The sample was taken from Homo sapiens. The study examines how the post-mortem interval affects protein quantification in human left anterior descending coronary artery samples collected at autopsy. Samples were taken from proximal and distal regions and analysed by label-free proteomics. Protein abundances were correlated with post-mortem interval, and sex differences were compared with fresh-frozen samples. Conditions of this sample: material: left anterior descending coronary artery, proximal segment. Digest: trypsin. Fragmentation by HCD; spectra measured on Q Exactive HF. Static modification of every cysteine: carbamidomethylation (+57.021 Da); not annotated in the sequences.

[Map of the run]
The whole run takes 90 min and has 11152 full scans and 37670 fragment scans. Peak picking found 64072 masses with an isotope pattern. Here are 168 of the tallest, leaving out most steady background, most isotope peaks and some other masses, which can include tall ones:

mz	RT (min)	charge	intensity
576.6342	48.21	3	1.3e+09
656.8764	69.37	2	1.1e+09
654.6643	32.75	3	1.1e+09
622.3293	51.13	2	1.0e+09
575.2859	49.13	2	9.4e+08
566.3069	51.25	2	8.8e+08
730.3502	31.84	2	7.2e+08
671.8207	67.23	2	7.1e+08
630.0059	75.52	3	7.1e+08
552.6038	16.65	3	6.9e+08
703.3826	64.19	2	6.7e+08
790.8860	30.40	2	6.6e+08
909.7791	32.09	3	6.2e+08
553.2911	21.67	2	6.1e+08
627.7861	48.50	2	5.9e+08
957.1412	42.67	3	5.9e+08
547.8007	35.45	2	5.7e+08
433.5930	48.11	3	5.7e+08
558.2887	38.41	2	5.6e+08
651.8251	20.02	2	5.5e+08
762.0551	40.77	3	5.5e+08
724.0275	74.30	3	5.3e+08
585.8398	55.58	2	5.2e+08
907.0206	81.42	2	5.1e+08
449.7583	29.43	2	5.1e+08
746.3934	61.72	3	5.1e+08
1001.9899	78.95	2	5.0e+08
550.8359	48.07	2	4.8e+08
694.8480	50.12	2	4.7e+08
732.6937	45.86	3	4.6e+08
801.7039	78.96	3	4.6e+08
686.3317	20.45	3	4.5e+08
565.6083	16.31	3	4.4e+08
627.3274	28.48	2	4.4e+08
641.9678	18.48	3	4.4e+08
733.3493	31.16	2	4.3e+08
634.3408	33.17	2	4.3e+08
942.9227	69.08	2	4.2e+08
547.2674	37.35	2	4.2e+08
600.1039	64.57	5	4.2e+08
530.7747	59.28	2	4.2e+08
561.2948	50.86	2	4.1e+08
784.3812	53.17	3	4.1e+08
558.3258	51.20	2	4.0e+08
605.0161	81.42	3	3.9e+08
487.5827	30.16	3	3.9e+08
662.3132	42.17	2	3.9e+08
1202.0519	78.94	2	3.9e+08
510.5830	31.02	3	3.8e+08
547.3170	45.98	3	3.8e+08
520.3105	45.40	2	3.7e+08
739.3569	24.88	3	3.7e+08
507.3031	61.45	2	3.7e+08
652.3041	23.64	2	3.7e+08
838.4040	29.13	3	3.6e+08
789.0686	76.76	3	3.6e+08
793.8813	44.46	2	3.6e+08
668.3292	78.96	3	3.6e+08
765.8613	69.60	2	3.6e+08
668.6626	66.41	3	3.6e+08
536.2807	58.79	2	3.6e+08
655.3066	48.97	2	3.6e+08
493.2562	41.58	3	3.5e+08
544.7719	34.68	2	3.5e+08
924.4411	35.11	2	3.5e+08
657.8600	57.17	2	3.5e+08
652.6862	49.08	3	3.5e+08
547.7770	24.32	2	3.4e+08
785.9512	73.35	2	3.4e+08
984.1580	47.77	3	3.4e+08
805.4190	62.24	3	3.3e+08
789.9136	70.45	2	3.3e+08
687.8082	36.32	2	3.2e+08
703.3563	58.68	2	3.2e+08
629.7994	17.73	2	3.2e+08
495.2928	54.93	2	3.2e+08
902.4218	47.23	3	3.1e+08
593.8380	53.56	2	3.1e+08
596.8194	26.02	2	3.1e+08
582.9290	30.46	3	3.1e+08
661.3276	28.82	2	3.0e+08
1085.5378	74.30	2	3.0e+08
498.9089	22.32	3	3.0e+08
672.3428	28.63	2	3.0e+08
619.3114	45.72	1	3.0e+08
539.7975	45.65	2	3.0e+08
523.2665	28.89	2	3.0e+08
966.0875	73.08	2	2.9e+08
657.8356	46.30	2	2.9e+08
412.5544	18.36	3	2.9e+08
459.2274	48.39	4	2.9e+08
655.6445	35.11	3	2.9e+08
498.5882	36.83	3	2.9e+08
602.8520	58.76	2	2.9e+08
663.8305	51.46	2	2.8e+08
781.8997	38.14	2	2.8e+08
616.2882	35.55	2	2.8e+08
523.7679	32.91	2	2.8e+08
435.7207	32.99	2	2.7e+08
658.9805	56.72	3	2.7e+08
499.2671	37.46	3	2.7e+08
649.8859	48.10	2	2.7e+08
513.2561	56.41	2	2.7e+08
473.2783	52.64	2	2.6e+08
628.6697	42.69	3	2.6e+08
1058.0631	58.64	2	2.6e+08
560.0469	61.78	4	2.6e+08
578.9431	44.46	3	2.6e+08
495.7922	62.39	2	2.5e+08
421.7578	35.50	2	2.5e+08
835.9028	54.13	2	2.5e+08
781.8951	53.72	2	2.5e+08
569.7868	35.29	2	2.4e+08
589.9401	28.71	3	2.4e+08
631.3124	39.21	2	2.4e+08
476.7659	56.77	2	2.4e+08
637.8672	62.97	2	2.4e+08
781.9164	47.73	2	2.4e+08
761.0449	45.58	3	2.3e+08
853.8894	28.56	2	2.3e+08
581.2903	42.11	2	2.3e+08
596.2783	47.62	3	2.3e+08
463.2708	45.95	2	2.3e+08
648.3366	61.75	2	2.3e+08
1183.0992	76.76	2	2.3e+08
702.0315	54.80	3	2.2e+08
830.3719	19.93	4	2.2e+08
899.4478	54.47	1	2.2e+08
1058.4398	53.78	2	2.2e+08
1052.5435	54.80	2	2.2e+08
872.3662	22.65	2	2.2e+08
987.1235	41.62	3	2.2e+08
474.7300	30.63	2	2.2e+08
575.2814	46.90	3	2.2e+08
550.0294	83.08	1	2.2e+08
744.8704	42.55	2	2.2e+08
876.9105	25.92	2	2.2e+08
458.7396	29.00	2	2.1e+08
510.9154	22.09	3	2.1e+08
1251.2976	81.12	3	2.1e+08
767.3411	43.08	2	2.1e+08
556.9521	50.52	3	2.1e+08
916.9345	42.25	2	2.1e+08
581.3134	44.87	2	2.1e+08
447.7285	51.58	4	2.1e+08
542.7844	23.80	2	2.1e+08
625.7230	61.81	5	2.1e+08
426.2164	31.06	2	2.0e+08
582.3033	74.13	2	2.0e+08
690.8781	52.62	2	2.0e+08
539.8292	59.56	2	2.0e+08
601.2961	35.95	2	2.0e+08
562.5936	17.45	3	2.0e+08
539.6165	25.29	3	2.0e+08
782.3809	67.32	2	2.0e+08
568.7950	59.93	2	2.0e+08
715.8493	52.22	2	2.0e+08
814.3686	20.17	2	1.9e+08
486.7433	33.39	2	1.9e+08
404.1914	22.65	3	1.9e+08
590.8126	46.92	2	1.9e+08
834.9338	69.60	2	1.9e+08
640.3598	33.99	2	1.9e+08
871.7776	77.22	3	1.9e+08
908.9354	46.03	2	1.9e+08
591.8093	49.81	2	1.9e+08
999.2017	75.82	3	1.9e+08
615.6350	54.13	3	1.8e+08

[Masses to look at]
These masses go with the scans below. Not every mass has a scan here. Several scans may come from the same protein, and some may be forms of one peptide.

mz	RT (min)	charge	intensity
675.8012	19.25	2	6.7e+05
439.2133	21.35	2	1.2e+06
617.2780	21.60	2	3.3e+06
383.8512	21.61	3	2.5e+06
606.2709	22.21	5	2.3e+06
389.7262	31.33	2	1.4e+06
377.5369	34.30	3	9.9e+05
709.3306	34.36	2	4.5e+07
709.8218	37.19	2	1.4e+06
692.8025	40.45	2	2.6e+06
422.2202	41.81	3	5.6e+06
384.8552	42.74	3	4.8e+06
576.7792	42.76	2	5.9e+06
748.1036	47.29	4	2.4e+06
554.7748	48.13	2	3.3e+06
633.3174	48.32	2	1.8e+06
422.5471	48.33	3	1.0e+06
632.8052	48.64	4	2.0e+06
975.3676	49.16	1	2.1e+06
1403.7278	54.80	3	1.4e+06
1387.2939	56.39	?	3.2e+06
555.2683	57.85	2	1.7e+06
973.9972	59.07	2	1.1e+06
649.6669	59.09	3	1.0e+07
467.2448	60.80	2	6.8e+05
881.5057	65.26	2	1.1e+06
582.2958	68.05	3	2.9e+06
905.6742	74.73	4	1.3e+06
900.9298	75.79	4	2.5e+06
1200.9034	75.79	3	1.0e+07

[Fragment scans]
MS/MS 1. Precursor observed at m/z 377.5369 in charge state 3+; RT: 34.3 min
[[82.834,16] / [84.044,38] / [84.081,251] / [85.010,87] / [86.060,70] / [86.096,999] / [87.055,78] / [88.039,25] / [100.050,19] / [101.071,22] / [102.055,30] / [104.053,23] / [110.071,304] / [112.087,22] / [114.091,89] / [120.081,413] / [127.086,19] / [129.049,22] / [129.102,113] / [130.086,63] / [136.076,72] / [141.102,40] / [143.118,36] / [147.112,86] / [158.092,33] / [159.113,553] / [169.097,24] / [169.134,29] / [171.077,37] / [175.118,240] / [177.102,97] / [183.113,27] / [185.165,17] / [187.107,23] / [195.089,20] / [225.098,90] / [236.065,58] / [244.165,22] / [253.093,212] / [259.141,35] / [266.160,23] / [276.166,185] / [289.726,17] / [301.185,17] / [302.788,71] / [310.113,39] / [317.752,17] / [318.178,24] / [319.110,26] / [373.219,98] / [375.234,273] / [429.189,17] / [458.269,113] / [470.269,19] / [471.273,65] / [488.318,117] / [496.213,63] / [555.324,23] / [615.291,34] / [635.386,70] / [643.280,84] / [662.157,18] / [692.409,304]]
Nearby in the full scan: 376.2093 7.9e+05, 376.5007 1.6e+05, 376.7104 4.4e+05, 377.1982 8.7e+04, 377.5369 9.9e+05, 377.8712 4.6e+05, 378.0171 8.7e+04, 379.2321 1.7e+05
Leading candidate: SVDHGFLVTR (very strong, 99%)
Assignments: 86.096 is L/I immonium | 159.113 is a2 | 120.081 is F immonium | 692.409 is y6 | 110.071 is H immonium | 375.234 is y3 | 175.118 is y1 | 253.093 is DH internal | 276.166 is y2 | 488.318 is y4 | 225.098 is DH-28 internal | 643.280 is b6 | 635.386 is y5 | 496.213 is b5 | 310.113 is DHG internal | 259.141 is y2-17 | 615.291 is a6 | 158.092 is y1-17 | 88.039 is D immonium | 169.097 is b2-18 | 318.178 is GFL internal | 187.107 is b2 | 112.087 is R-17 immonium | 195.089 is HG internal

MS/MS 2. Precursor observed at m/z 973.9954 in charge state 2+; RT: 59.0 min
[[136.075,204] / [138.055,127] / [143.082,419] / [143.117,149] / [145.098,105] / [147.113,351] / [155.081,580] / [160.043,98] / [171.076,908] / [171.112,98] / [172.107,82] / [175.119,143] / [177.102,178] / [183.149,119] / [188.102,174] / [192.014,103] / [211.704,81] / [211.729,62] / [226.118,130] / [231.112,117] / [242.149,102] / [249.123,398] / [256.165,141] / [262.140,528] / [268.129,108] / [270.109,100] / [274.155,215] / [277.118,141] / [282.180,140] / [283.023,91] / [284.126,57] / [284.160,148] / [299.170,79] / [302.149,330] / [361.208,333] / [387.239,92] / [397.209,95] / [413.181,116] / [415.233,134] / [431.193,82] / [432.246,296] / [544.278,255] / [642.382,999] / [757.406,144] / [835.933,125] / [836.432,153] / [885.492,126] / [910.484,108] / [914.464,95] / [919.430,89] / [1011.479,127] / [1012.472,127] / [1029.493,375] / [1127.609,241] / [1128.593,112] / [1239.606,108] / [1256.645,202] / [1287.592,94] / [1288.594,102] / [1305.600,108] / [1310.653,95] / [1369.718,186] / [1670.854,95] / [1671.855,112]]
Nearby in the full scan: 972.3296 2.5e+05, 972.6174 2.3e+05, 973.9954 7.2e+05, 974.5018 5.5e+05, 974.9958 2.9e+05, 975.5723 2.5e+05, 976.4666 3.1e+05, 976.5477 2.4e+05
Leading candidate: EFPGFLENQKDPLAVDK (very strong, 99%)
Assignments: 642.382 is y6 | 262.140 is y2 | 249.123 is a2 | 147.113 is y1 | 361.208 is y3 | 302.149 is FPG internal | 432.246 is y4 | 544.278 is PGFLE internal | 1127.609 is y10 | 1256.645 is y11 | 1369.718 is y12 | 836.432 is y15^2 M+1 | 757.406 is y7 | 277.118 is b2 | 282.180 is PLA internal | 415.233 is PGFL internal | 885.492 is y8 | 835.933 is y15^2 | 413.181 is b4-18 | 1671.855 is y15 M+1 | 1305.600 is b11 | 1239.606 is y11-17 | 1288.594 is b11-17 | 397.209 is DPLA internal | 1670.854 is y15 | 1287.592 is b11-18 | 431.193 is b4

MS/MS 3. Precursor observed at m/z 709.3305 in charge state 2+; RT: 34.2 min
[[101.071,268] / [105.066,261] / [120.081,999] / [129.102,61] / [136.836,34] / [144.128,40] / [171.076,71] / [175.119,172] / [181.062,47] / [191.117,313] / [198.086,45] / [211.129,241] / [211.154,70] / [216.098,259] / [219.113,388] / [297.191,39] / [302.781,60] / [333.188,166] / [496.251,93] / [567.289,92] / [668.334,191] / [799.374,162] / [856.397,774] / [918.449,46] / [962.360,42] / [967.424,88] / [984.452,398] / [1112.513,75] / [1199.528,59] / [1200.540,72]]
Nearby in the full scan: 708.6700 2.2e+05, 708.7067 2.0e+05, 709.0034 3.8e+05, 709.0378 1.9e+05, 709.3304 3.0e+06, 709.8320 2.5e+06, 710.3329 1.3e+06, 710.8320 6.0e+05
Leading candidate: FASQQGMTAYGTR (very strong, 99%)
Assignments: 120.081 is F immonium | 856.397 is y8 | 984.452 is y9 | 219.113 is b2 | 191.117 is a2 | 101.071 is Q immonium | 216.098 is SQ internal | 668.334 is y6 | 175.119 is y1 | 333.188 is y3 | 799.374 is y7 | 496.251 is y4 | 567.289 is y5 | 967.424 is y9-17 | 1112.513 is y10 | 198.086 is SQ-18 internal

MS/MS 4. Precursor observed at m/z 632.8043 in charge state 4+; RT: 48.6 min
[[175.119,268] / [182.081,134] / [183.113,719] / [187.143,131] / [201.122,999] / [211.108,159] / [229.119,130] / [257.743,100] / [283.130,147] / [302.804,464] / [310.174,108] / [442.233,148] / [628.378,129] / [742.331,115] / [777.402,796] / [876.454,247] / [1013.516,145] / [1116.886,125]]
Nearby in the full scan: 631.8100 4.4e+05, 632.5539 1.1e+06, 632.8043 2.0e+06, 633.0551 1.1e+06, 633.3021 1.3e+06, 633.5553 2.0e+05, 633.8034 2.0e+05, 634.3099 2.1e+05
Leading candidate: not identified

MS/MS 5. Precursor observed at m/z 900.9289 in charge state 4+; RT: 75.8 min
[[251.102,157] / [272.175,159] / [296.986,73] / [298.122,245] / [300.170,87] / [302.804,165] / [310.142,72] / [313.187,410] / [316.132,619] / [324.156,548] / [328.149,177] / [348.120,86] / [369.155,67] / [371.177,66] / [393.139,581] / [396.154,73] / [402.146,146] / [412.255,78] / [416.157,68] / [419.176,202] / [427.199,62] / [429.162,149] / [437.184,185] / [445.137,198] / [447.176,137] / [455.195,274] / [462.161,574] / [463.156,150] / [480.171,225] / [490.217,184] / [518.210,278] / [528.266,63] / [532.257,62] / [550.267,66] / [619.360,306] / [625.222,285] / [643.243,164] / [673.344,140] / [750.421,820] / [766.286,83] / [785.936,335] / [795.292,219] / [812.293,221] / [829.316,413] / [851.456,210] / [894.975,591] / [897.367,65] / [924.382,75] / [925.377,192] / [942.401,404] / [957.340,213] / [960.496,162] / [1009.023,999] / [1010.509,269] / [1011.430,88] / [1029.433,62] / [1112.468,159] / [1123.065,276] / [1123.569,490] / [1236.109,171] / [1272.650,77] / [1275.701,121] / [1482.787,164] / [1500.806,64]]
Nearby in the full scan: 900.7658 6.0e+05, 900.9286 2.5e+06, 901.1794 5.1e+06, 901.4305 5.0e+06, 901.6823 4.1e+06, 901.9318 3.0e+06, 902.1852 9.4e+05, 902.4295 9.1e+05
Leading candidate: NDYSYWLSTPEPMPMSMAPITGENIRPFISR (very strong, 99%)
Assignments: 1009.023 is y18^2 | 750.421 is y13^2 | 316.132 is PMS internal | 894.975 is y16^2 | 393.139 is b3 | 462.161 is b4-18 | 324.156 is PEP internal | 1123.569 is y20^2 M+1 | 829.316 is b6 | 942.401 is b7 | 785.936 is y14^2 | 619.360 is y5 | 625.222 is b5-18 | 518.210 is PMSMA internal | 1123.065 is y20^2 | 455.195 is PEPM internal | 298.122 is PMS-18 internal | 480.171 is b4 | 812.293 is b6-17 | 851.456 is y15^2 | 925.377 is b7-17 | 437.184 is SYW internal | 328.149 is TPE internal | 1236.109 is y22^2 | 1482.787 is y13-17 | 643.243 is b5 | 960.496 is y17^2 | 1112.468 is b9-18 | 272.175 is WL-28 internal | 251.102 is YS internal | 447.176 is MPMS internal | 1011.430 is b8-18 | 300.170 is WL internal | 1272.650 is y11-17 | 924.382 is b7-18 | 310.142 is TPE-18 internal | 550.267 is SYWL internal | 1029.433 is b8

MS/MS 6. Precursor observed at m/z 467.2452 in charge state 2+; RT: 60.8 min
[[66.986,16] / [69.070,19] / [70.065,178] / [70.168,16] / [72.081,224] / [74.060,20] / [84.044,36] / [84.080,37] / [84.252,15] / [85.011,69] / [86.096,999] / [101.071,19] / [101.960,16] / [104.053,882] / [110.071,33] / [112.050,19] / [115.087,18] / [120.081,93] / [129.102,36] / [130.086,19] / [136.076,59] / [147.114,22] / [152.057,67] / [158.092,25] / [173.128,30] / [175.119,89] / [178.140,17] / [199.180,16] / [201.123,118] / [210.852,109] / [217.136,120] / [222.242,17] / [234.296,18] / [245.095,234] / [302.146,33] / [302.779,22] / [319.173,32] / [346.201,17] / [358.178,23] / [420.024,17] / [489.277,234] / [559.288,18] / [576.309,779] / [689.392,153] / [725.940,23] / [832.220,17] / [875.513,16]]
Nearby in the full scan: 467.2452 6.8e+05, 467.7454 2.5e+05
Leading candidate: [Acetyl]-AMISGLSGR (very strong, 99%)
Assignments: 86.096 is L/I immonium | 104.053 is M immonium | 576.309 is y6 | 245.095 is b2 | 489.277 is y5 | 689.392 is y7 | 201.123 is IS internal | 175.119 is y1 | 302.146 is y3-17 | 319.173 is y3 | 173.128 is IS-28 internal | 158.092 is y1-17 | 358.178 is b3 | 559.288 is y6-17

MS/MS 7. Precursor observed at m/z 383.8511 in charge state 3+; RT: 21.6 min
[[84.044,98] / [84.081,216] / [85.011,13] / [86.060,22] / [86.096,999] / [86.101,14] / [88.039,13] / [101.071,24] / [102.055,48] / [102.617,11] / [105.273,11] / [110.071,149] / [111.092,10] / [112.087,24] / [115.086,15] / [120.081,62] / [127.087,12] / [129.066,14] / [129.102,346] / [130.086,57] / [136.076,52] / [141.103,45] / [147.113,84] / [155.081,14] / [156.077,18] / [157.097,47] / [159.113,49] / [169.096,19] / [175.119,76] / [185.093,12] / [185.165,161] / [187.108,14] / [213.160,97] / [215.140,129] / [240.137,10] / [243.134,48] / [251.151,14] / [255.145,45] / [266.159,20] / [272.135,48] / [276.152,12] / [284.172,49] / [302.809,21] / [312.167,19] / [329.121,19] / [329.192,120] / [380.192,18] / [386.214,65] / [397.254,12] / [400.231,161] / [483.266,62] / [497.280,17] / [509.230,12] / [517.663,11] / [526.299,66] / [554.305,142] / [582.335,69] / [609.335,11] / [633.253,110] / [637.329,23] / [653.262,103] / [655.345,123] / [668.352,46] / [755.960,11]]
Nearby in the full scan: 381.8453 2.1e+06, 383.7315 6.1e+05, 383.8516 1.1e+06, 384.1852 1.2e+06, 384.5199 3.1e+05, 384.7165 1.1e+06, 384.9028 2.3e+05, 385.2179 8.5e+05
Leading candidate: SPESCSKPEK isolated at M+1 (weak, 40%)
Assignments: 129.102 is y1-18 | 84.081 is K-17 immonium | 84.044 is E-18 immonium | 147.113 is y1 | 130.086 is y1-17 | 102.055 is E immonium | 157.097 is a2 | 187.108 is y3^2 | 251.151 is y4^2 | 185.093 is b2 | 276.152 is y2

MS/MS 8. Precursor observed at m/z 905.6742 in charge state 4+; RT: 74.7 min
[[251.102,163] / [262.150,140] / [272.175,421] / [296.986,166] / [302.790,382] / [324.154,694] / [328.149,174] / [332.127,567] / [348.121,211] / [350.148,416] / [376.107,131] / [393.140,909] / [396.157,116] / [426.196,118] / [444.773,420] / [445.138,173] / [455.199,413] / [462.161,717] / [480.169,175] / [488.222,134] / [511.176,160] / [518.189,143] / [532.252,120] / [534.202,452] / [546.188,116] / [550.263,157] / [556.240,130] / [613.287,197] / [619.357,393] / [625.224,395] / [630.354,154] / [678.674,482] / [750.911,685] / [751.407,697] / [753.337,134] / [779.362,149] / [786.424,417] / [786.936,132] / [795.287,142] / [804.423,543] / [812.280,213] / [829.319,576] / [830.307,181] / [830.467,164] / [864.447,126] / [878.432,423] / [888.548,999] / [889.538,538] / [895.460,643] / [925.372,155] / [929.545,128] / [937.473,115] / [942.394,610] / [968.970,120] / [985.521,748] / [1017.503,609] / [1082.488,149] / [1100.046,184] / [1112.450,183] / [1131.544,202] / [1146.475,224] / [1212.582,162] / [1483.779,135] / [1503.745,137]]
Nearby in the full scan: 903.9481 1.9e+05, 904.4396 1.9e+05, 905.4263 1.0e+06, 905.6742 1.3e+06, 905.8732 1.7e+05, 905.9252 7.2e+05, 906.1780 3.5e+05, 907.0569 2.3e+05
Leading candidate: NDYSYWLSTPEPM[Oxidation]PMSMAPITGEN[Deamidated]IRPFISR isolated at M+2 (strong, 85%)
Assignments: 888.548 is y7 | 393.140 is b3 | 462.161 is b4-18 | 751.407 is y13^2 M+1 | 324.154 is PEP internal | 750.911 is y13^2 | 895.460 is y16^2 | 942.394 is b7 | 829.319 is b6 | 444.773 is y7^2 | 786.424 is y14^2 | 350.148 is YW internal | 625.224 is b5-18 | 619.357 is y5 | 812.280 is b6-17 | 1131.544 is y20^2 | 1112.450 is b9-18 | 480.169 is b4 | 328.149 is TPE internal | 251.102 is YS internal | 550.263 is SYWL internal | 925.372 is b7-17 | 262.150 is y2 | 1483.779 is y13-17 | 376.107 is b3-17

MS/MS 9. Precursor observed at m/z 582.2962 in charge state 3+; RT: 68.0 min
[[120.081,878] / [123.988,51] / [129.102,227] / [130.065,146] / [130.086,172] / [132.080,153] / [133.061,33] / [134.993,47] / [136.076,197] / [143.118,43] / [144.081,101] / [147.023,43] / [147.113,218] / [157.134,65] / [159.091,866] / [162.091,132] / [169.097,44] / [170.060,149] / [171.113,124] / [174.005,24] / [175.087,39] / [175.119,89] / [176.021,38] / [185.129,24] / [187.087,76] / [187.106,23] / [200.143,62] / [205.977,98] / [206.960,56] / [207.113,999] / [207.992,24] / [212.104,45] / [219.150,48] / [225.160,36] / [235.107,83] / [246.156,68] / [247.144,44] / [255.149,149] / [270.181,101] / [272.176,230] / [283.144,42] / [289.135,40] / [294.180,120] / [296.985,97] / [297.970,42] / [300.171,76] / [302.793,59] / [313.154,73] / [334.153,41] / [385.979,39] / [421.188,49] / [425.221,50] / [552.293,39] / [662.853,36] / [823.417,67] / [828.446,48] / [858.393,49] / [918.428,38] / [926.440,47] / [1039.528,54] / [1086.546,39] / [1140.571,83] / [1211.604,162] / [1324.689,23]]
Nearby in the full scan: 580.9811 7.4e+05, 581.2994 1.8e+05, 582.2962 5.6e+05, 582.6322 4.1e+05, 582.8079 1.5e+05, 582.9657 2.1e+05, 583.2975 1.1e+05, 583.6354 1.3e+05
Leading candidate: SFWLATIERSEMFK (very strong, 99%)
Assignments: 207.113 is a2 | 120.081 is F immonium | 159.091 is W immonium | 272.176 is WL-28 internal | 129.102 is y1-18 | 147.113 is y1 | 130.086 is y1-17 | 1211.604 is y10 | 294.180 is y2 | 235.107 is b2 | 1140.571 is y9 | 300.171 is WL internal | 157.134 is LA-28 internal | 1039.528 is y8 | 425.221 is y3 | 421.188 is b3 | 926.440 is y7 | 334.153 is FW internal | 662.853 is y11^2 | 185.129 is LA internal | 1324.689 is y11

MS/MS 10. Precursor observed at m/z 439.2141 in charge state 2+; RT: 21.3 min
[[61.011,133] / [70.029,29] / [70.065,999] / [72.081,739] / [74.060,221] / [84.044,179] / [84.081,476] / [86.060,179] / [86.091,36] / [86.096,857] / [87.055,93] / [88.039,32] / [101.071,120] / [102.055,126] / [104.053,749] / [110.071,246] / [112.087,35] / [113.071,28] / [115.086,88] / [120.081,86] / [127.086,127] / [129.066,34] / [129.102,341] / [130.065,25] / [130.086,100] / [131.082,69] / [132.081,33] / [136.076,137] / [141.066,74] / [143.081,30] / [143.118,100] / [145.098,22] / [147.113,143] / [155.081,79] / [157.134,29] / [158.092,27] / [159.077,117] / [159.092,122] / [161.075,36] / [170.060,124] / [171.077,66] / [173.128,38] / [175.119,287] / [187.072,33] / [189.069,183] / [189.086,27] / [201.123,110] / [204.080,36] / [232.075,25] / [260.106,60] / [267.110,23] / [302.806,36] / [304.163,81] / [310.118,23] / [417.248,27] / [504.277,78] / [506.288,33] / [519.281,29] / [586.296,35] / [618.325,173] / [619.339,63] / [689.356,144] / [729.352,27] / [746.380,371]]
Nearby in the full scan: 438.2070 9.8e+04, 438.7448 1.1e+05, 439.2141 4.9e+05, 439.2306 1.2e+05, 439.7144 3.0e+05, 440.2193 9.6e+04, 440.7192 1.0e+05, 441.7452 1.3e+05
Leading candidate: MGANSLER (very strong, 99%)
Assignments: 86.096 is L/I immonium | 104.053 is M immonium | 746.380 is y7 | 175.119 is y1 | 189.069 is b2 | 84.044 is E-18 immonium | 618.325 is y5 | 689.356 is y6 | 102.055 is E immonium | 87.055 is N immonium | 304.163 is y2 | 504.277 is y4 | 260.106 is b3 | 161.075 is a2 | 112.087 is R-17 immonium | 729.352 is y7-17 | 158.092 is y1-17 | 417.248 is y3

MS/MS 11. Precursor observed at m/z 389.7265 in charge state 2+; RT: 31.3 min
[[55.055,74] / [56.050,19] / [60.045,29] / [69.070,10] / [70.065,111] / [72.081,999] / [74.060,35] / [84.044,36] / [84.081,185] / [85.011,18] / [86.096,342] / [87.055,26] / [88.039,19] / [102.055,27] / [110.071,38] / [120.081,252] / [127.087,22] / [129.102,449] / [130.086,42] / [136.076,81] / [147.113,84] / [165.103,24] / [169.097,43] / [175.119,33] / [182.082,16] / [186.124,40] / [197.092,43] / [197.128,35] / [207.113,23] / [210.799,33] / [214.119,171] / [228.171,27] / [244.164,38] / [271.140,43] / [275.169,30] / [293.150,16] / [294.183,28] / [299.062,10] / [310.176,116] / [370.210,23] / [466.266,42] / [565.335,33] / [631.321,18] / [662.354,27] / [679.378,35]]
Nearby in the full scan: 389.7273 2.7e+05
Leading candidate: VNVGVKY (very strong, 99%)
Assignments: 72.081 is V immonium | 84.081 is K-17 immonium | 214.119 is b2 | 310.176 is y2 | 136.076 is Y immonium | 271.140 is NVG internal | 197.092 is b2-17 | 466.266 is y4 | 186.124 is a2 | 679.378 is y6 | 565.335 is y5 | 662.354 is y6-17 | 228.171 is VK internal | 87.055 is N immonium | 370.210 is b4 | 182.082 is y1 | 293.150 is y2-17

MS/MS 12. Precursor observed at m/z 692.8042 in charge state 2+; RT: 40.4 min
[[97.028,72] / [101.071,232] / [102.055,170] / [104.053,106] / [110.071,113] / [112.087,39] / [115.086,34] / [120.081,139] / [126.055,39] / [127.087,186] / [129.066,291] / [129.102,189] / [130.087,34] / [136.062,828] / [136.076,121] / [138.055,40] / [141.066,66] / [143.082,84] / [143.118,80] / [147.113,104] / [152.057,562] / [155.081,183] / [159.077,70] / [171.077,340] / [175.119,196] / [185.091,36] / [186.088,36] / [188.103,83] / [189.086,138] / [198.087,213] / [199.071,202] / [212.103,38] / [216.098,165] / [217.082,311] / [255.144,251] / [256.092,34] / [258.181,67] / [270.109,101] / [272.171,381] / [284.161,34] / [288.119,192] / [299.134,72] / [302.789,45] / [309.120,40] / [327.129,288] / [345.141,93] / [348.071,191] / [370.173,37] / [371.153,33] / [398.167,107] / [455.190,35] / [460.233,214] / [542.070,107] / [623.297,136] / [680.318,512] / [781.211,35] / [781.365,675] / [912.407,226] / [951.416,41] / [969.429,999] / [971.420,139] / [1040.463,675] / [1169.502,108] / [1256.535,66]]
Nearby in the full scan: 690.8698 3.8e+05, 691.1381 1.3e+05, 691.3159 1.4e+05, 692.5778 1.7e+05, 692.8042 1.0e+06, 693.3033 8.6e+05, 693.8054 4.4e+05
Leading candidate: GASQ[Deamidated]AGMTGYGMPR (very strong, 99%)
Assignments: 969.429 is y9 | 781.365 is y7 | 1040.463 is y10 | 680.318 is y6 | 272.171 is y2 | 217.082 is SQ[Deamidated] internal | 129.066 is b2 | 327.129 is b4-18 | 255.144 is y2-17 | 101.071 is a2 | 912.407 is y8 | 460.233 is y4 | 198.087 is b3-18 | 199.071 is SQ[Deamidated]-18 internal | 175.119 is y1 | 288.119 is ASQ[Deamidated] internal | 216.098 is b3 | 189.086 is SQ[Deamidated]-28 internal | 623.297 is y5 | 136.076 is Y immonium | 1169.502 is y11 | 398.167 is b5-18 | 104.053 is M immonium | 270.109 is ASQ[Deamidated]-18 internal | 345.141 is b4 | 188.103 is a3 | 159.077 is AS internal | 1256.535 is y12 | 141.066 is AS-18 internal | 951.416 is y9-18 | 112.087 is R-17 immonium | 455.190 is b6-18

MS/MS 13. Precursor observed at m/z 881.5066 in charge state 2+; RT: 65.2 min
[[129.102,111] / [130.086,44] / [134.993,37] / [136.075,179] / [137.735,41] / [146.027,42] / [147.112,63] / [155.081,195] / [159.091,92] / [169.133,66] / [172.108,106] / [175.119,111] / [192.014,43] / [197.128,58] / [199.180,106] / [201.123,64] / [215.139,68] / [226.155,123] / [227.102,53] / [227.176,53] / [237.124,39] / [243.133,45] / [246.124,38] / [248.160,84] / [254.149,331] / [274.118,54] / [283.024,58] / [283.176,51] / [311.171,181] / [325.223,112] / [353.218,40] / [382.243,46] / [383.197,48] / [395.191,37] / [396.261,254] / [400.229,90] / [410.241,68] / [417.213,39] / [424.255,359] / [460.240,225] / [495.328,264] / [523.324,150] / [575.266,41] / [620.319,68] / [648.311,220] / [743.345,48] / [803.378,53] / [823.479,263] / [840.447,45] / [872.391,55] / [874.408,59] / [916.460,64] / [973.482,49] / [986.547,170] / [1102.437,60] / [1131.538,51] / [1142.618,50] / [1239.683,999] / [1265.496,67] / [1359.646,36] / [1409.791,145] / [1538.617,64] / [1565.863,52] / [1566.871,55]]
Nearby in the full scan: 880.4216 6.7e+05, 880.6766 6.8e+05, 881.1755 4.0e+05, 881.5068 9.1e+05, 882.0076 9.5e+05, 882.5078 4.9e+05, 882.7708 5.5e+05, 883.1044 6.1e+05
Leading candidate: VPGVGLPGVYPGGVLPGAR (very strong, 99%)
Assignments: 1239.683 is y13 | 424.255 is PGVGL internal | 254.149 is b3 | 495.328 is a6 | 823.479 is y9 | 155.081 is PG internal | 311.171 is PGVG internal | 136.075 is Y immonium | 986.547 is y10 | 523.324 is b6 | 1409.791 is y15 | 226.155 is a3 | 325.223 is a4 | 175.119 is y1 | 400.229 is y4 | 410.241 is b5 | 169.133 is a2 | 197.128 is b2 | 1566.871 is y17 M+1 | 1565.863 is y17 | 1142.618 is y12 | 382.243 is a5 | 353.218 is b4 | 417.213 is PGVY internal

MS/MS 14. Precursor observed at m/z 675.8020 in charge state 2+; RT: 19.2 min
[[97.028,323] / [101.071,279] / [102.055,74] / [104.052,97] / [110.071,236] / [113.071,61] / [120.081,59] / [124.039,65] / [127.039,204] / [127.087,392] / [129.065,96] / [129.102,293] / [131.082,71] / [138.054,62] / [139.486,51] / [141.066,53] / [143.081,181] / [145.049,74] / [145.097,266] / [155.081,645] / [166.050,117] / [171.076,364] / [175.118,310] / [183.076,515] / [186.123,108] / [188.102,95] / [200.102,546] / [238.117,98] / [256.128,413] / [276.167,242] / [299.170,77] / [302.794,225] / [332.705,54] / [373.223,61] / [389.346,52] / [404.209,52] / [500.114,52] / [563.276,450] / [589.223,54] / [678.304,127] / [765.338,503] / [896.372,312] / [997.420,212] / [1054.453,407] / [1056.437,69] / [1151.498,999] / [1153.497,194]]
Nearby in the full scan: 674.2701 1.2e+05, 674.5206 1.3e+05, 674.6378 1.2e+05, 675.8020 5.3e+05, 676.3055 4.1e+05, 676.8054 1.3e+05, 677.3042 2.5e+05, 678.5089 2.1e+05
Leading candidate: AQPGTMSN[Deamidated]GTETR (very strong, 99%)
Assignments: 1151.498 is y11 | 155.081 is PG internal | 200.102 is b2 | 183.076 is b2-17 | 765.338 is y7 | 563.276 is y5 | 256.128 is PGT internal | 1054.453 is y10 | 127.087 is PG-28 internal | 896.372 is y8 | 175.118 is y1 | 101.071 is Q immonium | 276.167 is y2 | 997.420 is y9 | 678.304 is y6 | 238.117 is PGT-18 internal | 104.052 is M immonium | 102.055 is E immonium | 589.223 is PGTMSN[Deamidated] internal

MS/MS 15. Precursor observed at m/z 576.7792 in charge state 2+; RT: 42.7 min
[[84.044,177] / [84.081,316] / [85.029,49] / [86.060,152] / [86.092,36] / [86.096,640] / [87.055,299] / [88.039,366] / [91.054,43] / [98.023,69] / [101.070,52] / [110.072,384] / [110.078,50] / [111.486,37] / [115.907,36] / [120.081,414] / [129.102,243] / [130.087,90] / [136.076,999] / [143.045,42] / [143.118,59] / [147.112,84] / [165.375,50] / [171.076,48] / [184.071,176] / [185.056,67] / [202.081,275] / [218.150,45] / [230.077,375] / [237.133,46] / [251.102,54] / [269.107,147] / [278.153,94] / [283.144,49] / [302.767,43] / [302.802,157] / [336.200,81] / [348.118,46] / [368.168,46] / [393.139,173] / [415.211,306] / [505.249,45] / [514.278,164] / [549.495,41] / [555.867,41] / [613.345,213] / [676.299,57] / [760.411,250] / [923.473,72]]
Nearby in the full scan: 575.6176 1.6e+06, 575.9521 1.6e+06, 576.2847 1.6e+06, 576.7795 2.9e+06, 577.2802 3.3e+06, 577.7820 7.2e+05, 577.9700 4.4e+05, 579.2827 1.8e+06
Leading candidate: NDYFVVHMK (very strong, 99%)
Assignments: 136.076 is Y immonium | 120.081 is F immonium | 110.072 is H immonium | 230.077 is b2 | 88.039 is D immonium | 84.081 is K-17 immonium | 415.211 is y3 | 87.055 is a1 | 202.081 is a2 | 760.411 is y6 | 129.102 is y1-18 | 613.345 is y5 | 393.139 is b3 | 514.278 is y4 | 269.107 is HM internal | 278.153 is y2 | 130.087 is y1-17 | 147.112 is y1 | 336.200 is VVH internal | 923.473 is y7 | 237.133 is VH internal

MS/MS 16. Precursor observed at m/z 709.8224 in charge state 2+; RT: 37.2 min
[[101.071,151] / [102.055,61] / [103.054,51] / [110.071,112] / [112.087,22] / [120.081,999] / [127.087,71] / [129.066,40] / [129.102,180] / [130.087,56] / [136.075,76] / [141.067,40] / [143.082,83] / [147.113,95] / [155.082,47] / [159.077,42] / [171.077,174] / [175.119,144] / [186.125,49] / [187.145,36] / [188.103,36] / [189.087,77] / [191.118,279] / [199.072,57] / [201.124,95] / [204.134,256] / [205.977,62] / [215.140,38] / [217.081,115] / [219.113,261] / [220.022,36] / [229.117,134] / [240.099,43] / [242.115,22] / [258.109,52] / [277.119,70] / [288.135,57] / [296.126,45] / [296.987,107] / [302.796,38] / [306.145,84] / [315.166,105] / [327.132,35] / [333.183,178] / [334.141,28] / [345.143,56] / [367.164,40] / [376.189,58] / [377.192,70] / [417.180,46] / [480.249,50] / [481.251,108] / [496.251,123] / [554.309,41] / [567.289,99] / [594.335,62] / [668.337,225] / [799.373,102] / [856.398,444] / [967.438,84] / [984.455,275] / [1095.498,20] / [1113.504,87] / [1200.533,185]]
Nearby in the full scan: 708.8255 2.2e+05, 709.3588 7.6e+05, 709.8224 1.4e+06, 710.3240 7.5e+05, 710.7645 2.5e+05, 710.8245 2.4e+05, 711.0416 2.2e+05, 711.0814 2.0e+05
Against scan 3, this peptide measures about 0.98 Da heavier. Recurring here: scan 3's b2, y1, y4, y5, y6, y7, y8 and y9. Shifted by that mass: that scan's y10 to 1113.504.
Leading candidate: FASQ[Deamidated]QGMTAYGTR (very strong, 99%)
Assignments: 120.081 is F immonium | 856.398 is y8 | 191.118 is a2 | 984.455 is y9 | 219.113 is b2 | 668.337 is y6 | 1200.533 is y11 | 101.071 is Q immonium | 175.119 is y1 | 496.251 is y4 | 217.081 is SQ[Deamidated] internal | 799.373 is y7 | 567.289 is y5 | 1113.504 is y10 | 306.145 is b3 | 967.438 is y9-17 | 189.087 is SQ[Deamidated]-28 internal | 136.075 is Y immonium | 199.072 is SQ[Deamidated]-18 internal | 288.135 is b3-18 | 345.143 is SQ[Deamidated]Q internal | 258.109 is Q[Deamidated]Q internal | 417.180 is b4-18 | 159.077 is AS internal | 141.067 is AS-18 internal | 327.132 is SQ[Deamidated]Q-18 internal | 112.087 is R-17 immonium | 1095.498 is y10-18

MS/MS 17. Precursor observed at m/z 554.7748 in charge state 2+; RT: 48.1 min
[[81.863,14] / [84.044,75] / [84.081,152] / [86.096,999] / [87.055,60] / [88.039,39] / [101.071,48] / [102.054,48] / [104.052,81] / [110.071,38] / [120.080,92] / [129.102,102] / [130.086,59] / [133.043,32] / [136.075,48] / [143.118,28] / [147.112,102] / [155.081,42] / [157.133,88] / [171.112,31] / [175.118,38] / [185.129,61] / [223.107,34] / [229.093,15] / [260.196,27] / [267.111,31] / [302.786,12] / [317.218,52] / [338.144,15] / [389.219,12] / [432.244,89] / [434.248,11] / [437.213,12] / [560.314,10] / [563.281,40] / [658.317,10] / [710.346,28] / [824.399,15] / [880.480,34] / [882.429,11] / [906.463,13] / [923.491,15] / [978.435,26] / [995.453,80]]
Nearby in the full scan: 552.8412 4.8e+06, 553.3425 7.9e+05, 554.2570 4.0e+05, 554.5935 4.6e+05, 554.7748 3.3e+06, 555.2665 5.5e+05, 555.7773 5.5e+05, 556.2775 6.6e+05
Leading candidate: IGNNFMDGLK (very strong, 99%)
Assignments: 86.096 is L/I immonium | 84.081 is K-17 immonium | 147.112 is y1 | 129.102 is y1-18 | 120.080 is F immonium | 432.244 is y4 | 104.052 is M immonium | 995.453 is y9 | 87.055 is N immonium | 130.086 is y1-17 | 317.218 is y3 | 563.281 is y5 | 88.039 is D immonium | 171.112 is b2 | 143.118 is a2 | 710.346 is y6 | 260.196 is y2 | 978.435 is y9-17 | 824.399 is y7 | 229.093 is NN internal

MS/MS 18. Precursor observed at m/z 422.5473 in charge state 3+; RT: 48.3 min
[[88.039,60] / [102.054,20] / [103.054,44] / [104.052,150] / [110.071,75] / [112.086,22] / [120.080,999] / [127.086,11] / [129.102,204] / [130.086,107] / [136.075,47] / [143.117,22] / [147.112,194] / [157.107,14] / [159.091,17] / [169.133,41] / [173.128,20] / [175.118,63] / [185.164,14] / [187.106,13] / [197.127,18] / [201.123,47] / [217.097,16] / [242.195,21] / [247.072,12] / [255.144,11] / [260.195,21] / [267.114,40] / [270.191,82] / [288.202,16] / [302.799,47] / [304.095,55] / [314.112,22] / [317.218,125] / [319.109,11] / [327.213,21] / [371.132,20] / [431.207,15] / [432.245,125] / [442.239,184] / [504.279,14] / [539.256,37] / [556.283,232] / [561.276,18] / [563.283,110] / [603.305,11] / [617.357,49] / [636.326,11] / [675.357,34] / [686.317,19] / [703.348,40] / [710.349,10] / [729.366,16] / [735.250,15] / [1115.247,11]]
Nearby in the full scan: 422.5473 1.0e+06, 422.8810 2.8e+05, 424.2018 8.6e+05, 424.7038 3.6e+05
Against scan 17, the neutral mass is about 157.09 Da heavier. Recurring here: scan 17's y1, y2, y3, y4, y5 and y6.
Leading candidate: RIGN[Deamidated]NFMDGLK (strong, 95%)
Assignments: 120.080 is F immonium | 556.283 is b5 | 129.102 is y1-18 | 147.112 is y1 | 442.239 is b4 | 104.052 is M immonium | 317.218 is y3 | 432.245 is y4 | 563.283 is y5 | 130.086 is y1-17 | 270.191 is b2 | 88.039 is D immonium | 304.095 is MDG internal | 703.348 is b6 | 539.256 is b5-17 | 675.357 is a6 | 112.086 is R-17 immonium | 327.213 is b3 | 242.195 is a2 | 260.195 is y2 | 686.317 is b6-17 | 247.072 is MD internal | 127.086 is b2-17^2 | 710.349 is y6

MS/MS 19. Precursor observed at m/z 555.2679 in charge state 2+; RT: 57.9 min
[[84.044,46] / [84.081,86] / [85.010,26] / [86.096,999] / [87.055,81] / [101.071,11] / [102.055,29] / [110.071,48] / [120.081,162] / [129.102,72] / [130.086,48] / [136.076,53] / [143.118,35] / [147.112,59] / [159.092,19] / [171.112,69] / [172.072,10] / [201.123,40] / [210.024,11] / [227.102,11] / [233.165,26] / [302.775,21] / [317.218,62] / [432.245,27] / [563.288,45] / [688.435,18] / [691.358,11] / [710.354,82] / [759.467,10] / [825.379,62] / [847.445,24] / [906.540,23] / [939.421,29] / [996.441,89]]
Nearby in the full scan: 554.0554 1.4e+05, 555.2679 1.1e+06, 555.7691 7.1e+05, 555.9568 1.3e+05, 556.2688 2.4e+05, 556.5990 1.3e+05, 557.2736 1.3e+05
Against scan 17, this peptide measures about 0.99 Da heavier. Recurring here: scan 17's b2, y1, y3, y4, y5 and y6. Shifted by that mass: scan 17's y7 to 825.379, y9 to 996.441.
Leading candidate: IGNN[Deamidated]FMDGLK (strong, 95%)
Assignments: 86.096 is L/I immonium | 120.081 is F immonium | 996.441 is y9 | 84.081 is K-17 immonium | 710.354 is y6 | 87.055 is N immonium | 129.102 is y1-18 | 171.112 is b2 | 825.379 is y7 | 317.218 is y3 | 147.112 is y1 | 130.086 is y1-17 | 563.288 is y5 | 143.118 is a2 | 939.421 is y8 | 432.245 is y4 | 172.072 is GN internal

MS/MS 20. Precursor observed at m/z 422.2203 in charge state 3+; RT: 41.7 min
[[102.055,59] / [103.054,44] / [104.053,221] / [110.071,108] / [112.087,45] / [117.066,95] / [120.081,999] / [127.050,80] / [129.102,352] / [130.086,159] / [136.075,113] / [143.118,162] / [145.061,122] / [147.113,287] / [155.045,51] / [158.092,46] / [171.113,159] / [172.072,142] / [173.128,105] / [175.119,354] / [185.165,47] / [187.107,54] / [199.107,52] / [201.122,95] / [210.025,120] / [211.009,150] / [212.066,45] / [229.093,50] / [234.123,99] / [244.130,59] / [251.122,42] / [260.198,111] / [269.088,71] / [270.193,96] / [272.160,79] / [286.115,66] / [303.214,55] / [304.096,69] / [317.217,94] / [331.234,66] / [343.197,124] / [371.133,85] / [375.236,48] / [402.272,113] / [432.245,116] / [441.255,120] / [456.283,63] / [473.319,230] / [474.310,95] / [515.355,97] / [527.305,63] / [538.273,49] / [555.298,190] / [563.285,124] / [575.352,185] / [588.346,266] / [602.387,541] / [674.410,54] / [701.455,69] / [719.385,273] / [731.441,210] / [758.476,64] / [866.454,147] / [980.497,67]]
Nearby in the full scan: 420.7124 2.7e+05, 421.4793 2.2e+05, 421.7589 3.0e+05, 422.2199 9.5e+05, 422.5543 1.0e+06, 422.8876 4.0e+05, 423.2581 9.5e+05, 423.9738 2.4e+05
Leading candidate: unknown

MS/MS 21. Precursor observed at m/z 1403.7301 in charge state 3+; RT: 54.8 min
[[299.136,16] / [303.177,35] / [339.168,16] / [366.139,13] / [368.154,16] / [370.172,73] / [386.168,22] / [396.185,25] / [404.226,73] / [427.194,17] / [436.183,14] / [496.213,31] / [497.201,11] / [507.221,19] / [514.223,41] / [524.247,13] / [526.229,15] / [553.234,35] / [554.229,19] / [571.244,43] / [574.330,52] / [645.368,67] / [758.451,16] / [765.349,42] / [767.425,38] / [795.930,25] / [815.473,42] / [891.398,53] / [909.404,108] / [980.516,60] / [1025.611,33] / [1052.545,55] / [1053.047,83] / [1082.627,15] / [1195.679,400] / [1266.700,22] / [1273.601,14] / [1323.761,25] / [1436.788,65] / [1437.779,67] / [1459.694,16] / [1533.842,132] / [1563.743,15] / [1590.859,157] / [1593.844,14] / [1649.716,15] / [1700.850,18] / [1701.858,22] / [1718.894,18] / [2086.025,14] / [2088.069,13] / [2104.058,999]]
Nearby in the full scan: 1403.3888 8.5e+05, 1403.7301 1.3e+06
Leading candidate: DGKSRGIGTVTFEQSIEAVQAISMFNGQLLFDRPMHVK isolated at M+2 (weak, 50%); alternatively DGKSRGIGTVTFEQSIEAVQAISMFN[Deamidated]GQLLFDRPMHVK isolated at M+1 (very weak, 10%)
Deamidation and a 13C precursor both add about 1 Da.
Assignments, taking the likeliest candidate: 2104.058 is b20 | 1053.047 is b20^2 M+1 | 370.172 is b4-18 | 1052.545 is b20^2 | 767.425 is y6 | 1701.858 is y14 | 1718.894 is y30^2 | 1459.694 is b14-17 | 2086.025 is b20-18

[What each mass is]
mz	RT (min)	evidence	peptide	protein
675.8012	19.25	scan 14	AQPGTMSN[Deamidated]GTETR	SUSD2
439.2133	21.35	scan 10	MGANSLER	HNRNPM
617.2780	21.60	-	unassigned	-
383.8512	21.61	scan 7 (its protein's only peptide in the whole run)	SPESCSKPEK isolated at M+1 (only a guess)	MLLT1, if the peptide is right (rests on one peptide)
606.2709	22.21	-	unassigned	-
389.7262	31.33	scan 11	VNVGVKY	CNN1
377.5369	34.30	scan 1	SVDHGFLVTR	COL4A1
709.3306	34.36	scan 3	FASQQGMTAYGTR	CNN1
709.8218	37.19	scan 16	FASQ[Deamidated]QGMTAYGTR	CNN1
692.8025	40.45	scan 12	GASQ[Deamidated]AGMTGYGMPR	TAGLN2 (or a close relative)
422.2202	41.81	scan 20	unassigned	-
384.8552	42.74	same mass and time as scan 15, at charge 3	NDYFVVHMK	S100A10
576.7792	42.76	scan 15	NDYFVVHMK	S100A10
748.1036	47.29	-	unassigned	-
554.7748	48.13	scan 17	IGNNFMDGLK	CNN1
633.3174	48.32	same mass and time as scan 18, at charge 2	RIGN[Deamidated]NFMDGLK	CNN1
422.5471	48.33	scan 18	RIGN[Deamidated]NFMDGLK	CNN1
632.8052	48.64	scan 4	unassigned	-
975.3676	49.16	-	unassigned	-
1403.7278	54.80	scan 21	DGKSRGIGTVTFEQSIEAVQAISMFNGQLLFDRPMHVK isolated at M+2 (only a guess)	HNRNPM, if the peptide is right
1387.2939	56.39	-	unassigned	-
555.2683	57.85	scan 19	IGNN[Deamidated]FMDGLK	CNN1
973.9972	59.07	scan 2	EFPGFLENQKDPLAVDK	S100A10
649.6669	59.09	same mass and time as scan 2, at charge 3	EFPGFLENQKDPLAVDK	S100A10
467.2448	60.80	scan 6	[Acetyl]-AMISGLSGR	MYLK
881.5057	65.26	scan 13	VPGVGLPGVYPGGVLPGAR	ELN
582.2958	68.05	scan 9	SFWLATIERSEMFK	COL4A1
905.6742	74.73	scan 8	NDYSYWLSTPEPM[Oxidation]PMSMAPITGEN[Deamidated]IRPFISR isolated at M+2	COL4A1
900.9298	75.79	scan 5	NDYSYWLSTPEPMPMSMAPITGENIRPFISR	COL4A1
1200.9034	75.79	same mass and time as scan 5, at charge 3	NDYSYWLSTPEPMPMSMAPITGENIRPFISR	COL4A1

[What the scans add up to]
- Scans 1, 5, 8 and 9: 3 peptides of Collagen alpha-1(IV) chain (COL4A1, P02462). These scans cover residues 1441-1450, 1517-1547 and 1630-1643 of its 1669 residues.
- Scans 2 and 15: 2 peptides of Protein S100-A10 (S100A10, P60903). These scans cover residues 38-54 and 84-92 of its 97 residues.
- Scans 3, 11, 16, 17, 18 and 19: 4 peptides of Calponin-1 (CNN1, P51911). These scans cover residues 45-55, 138-144 and 173-185 of its 297 residues.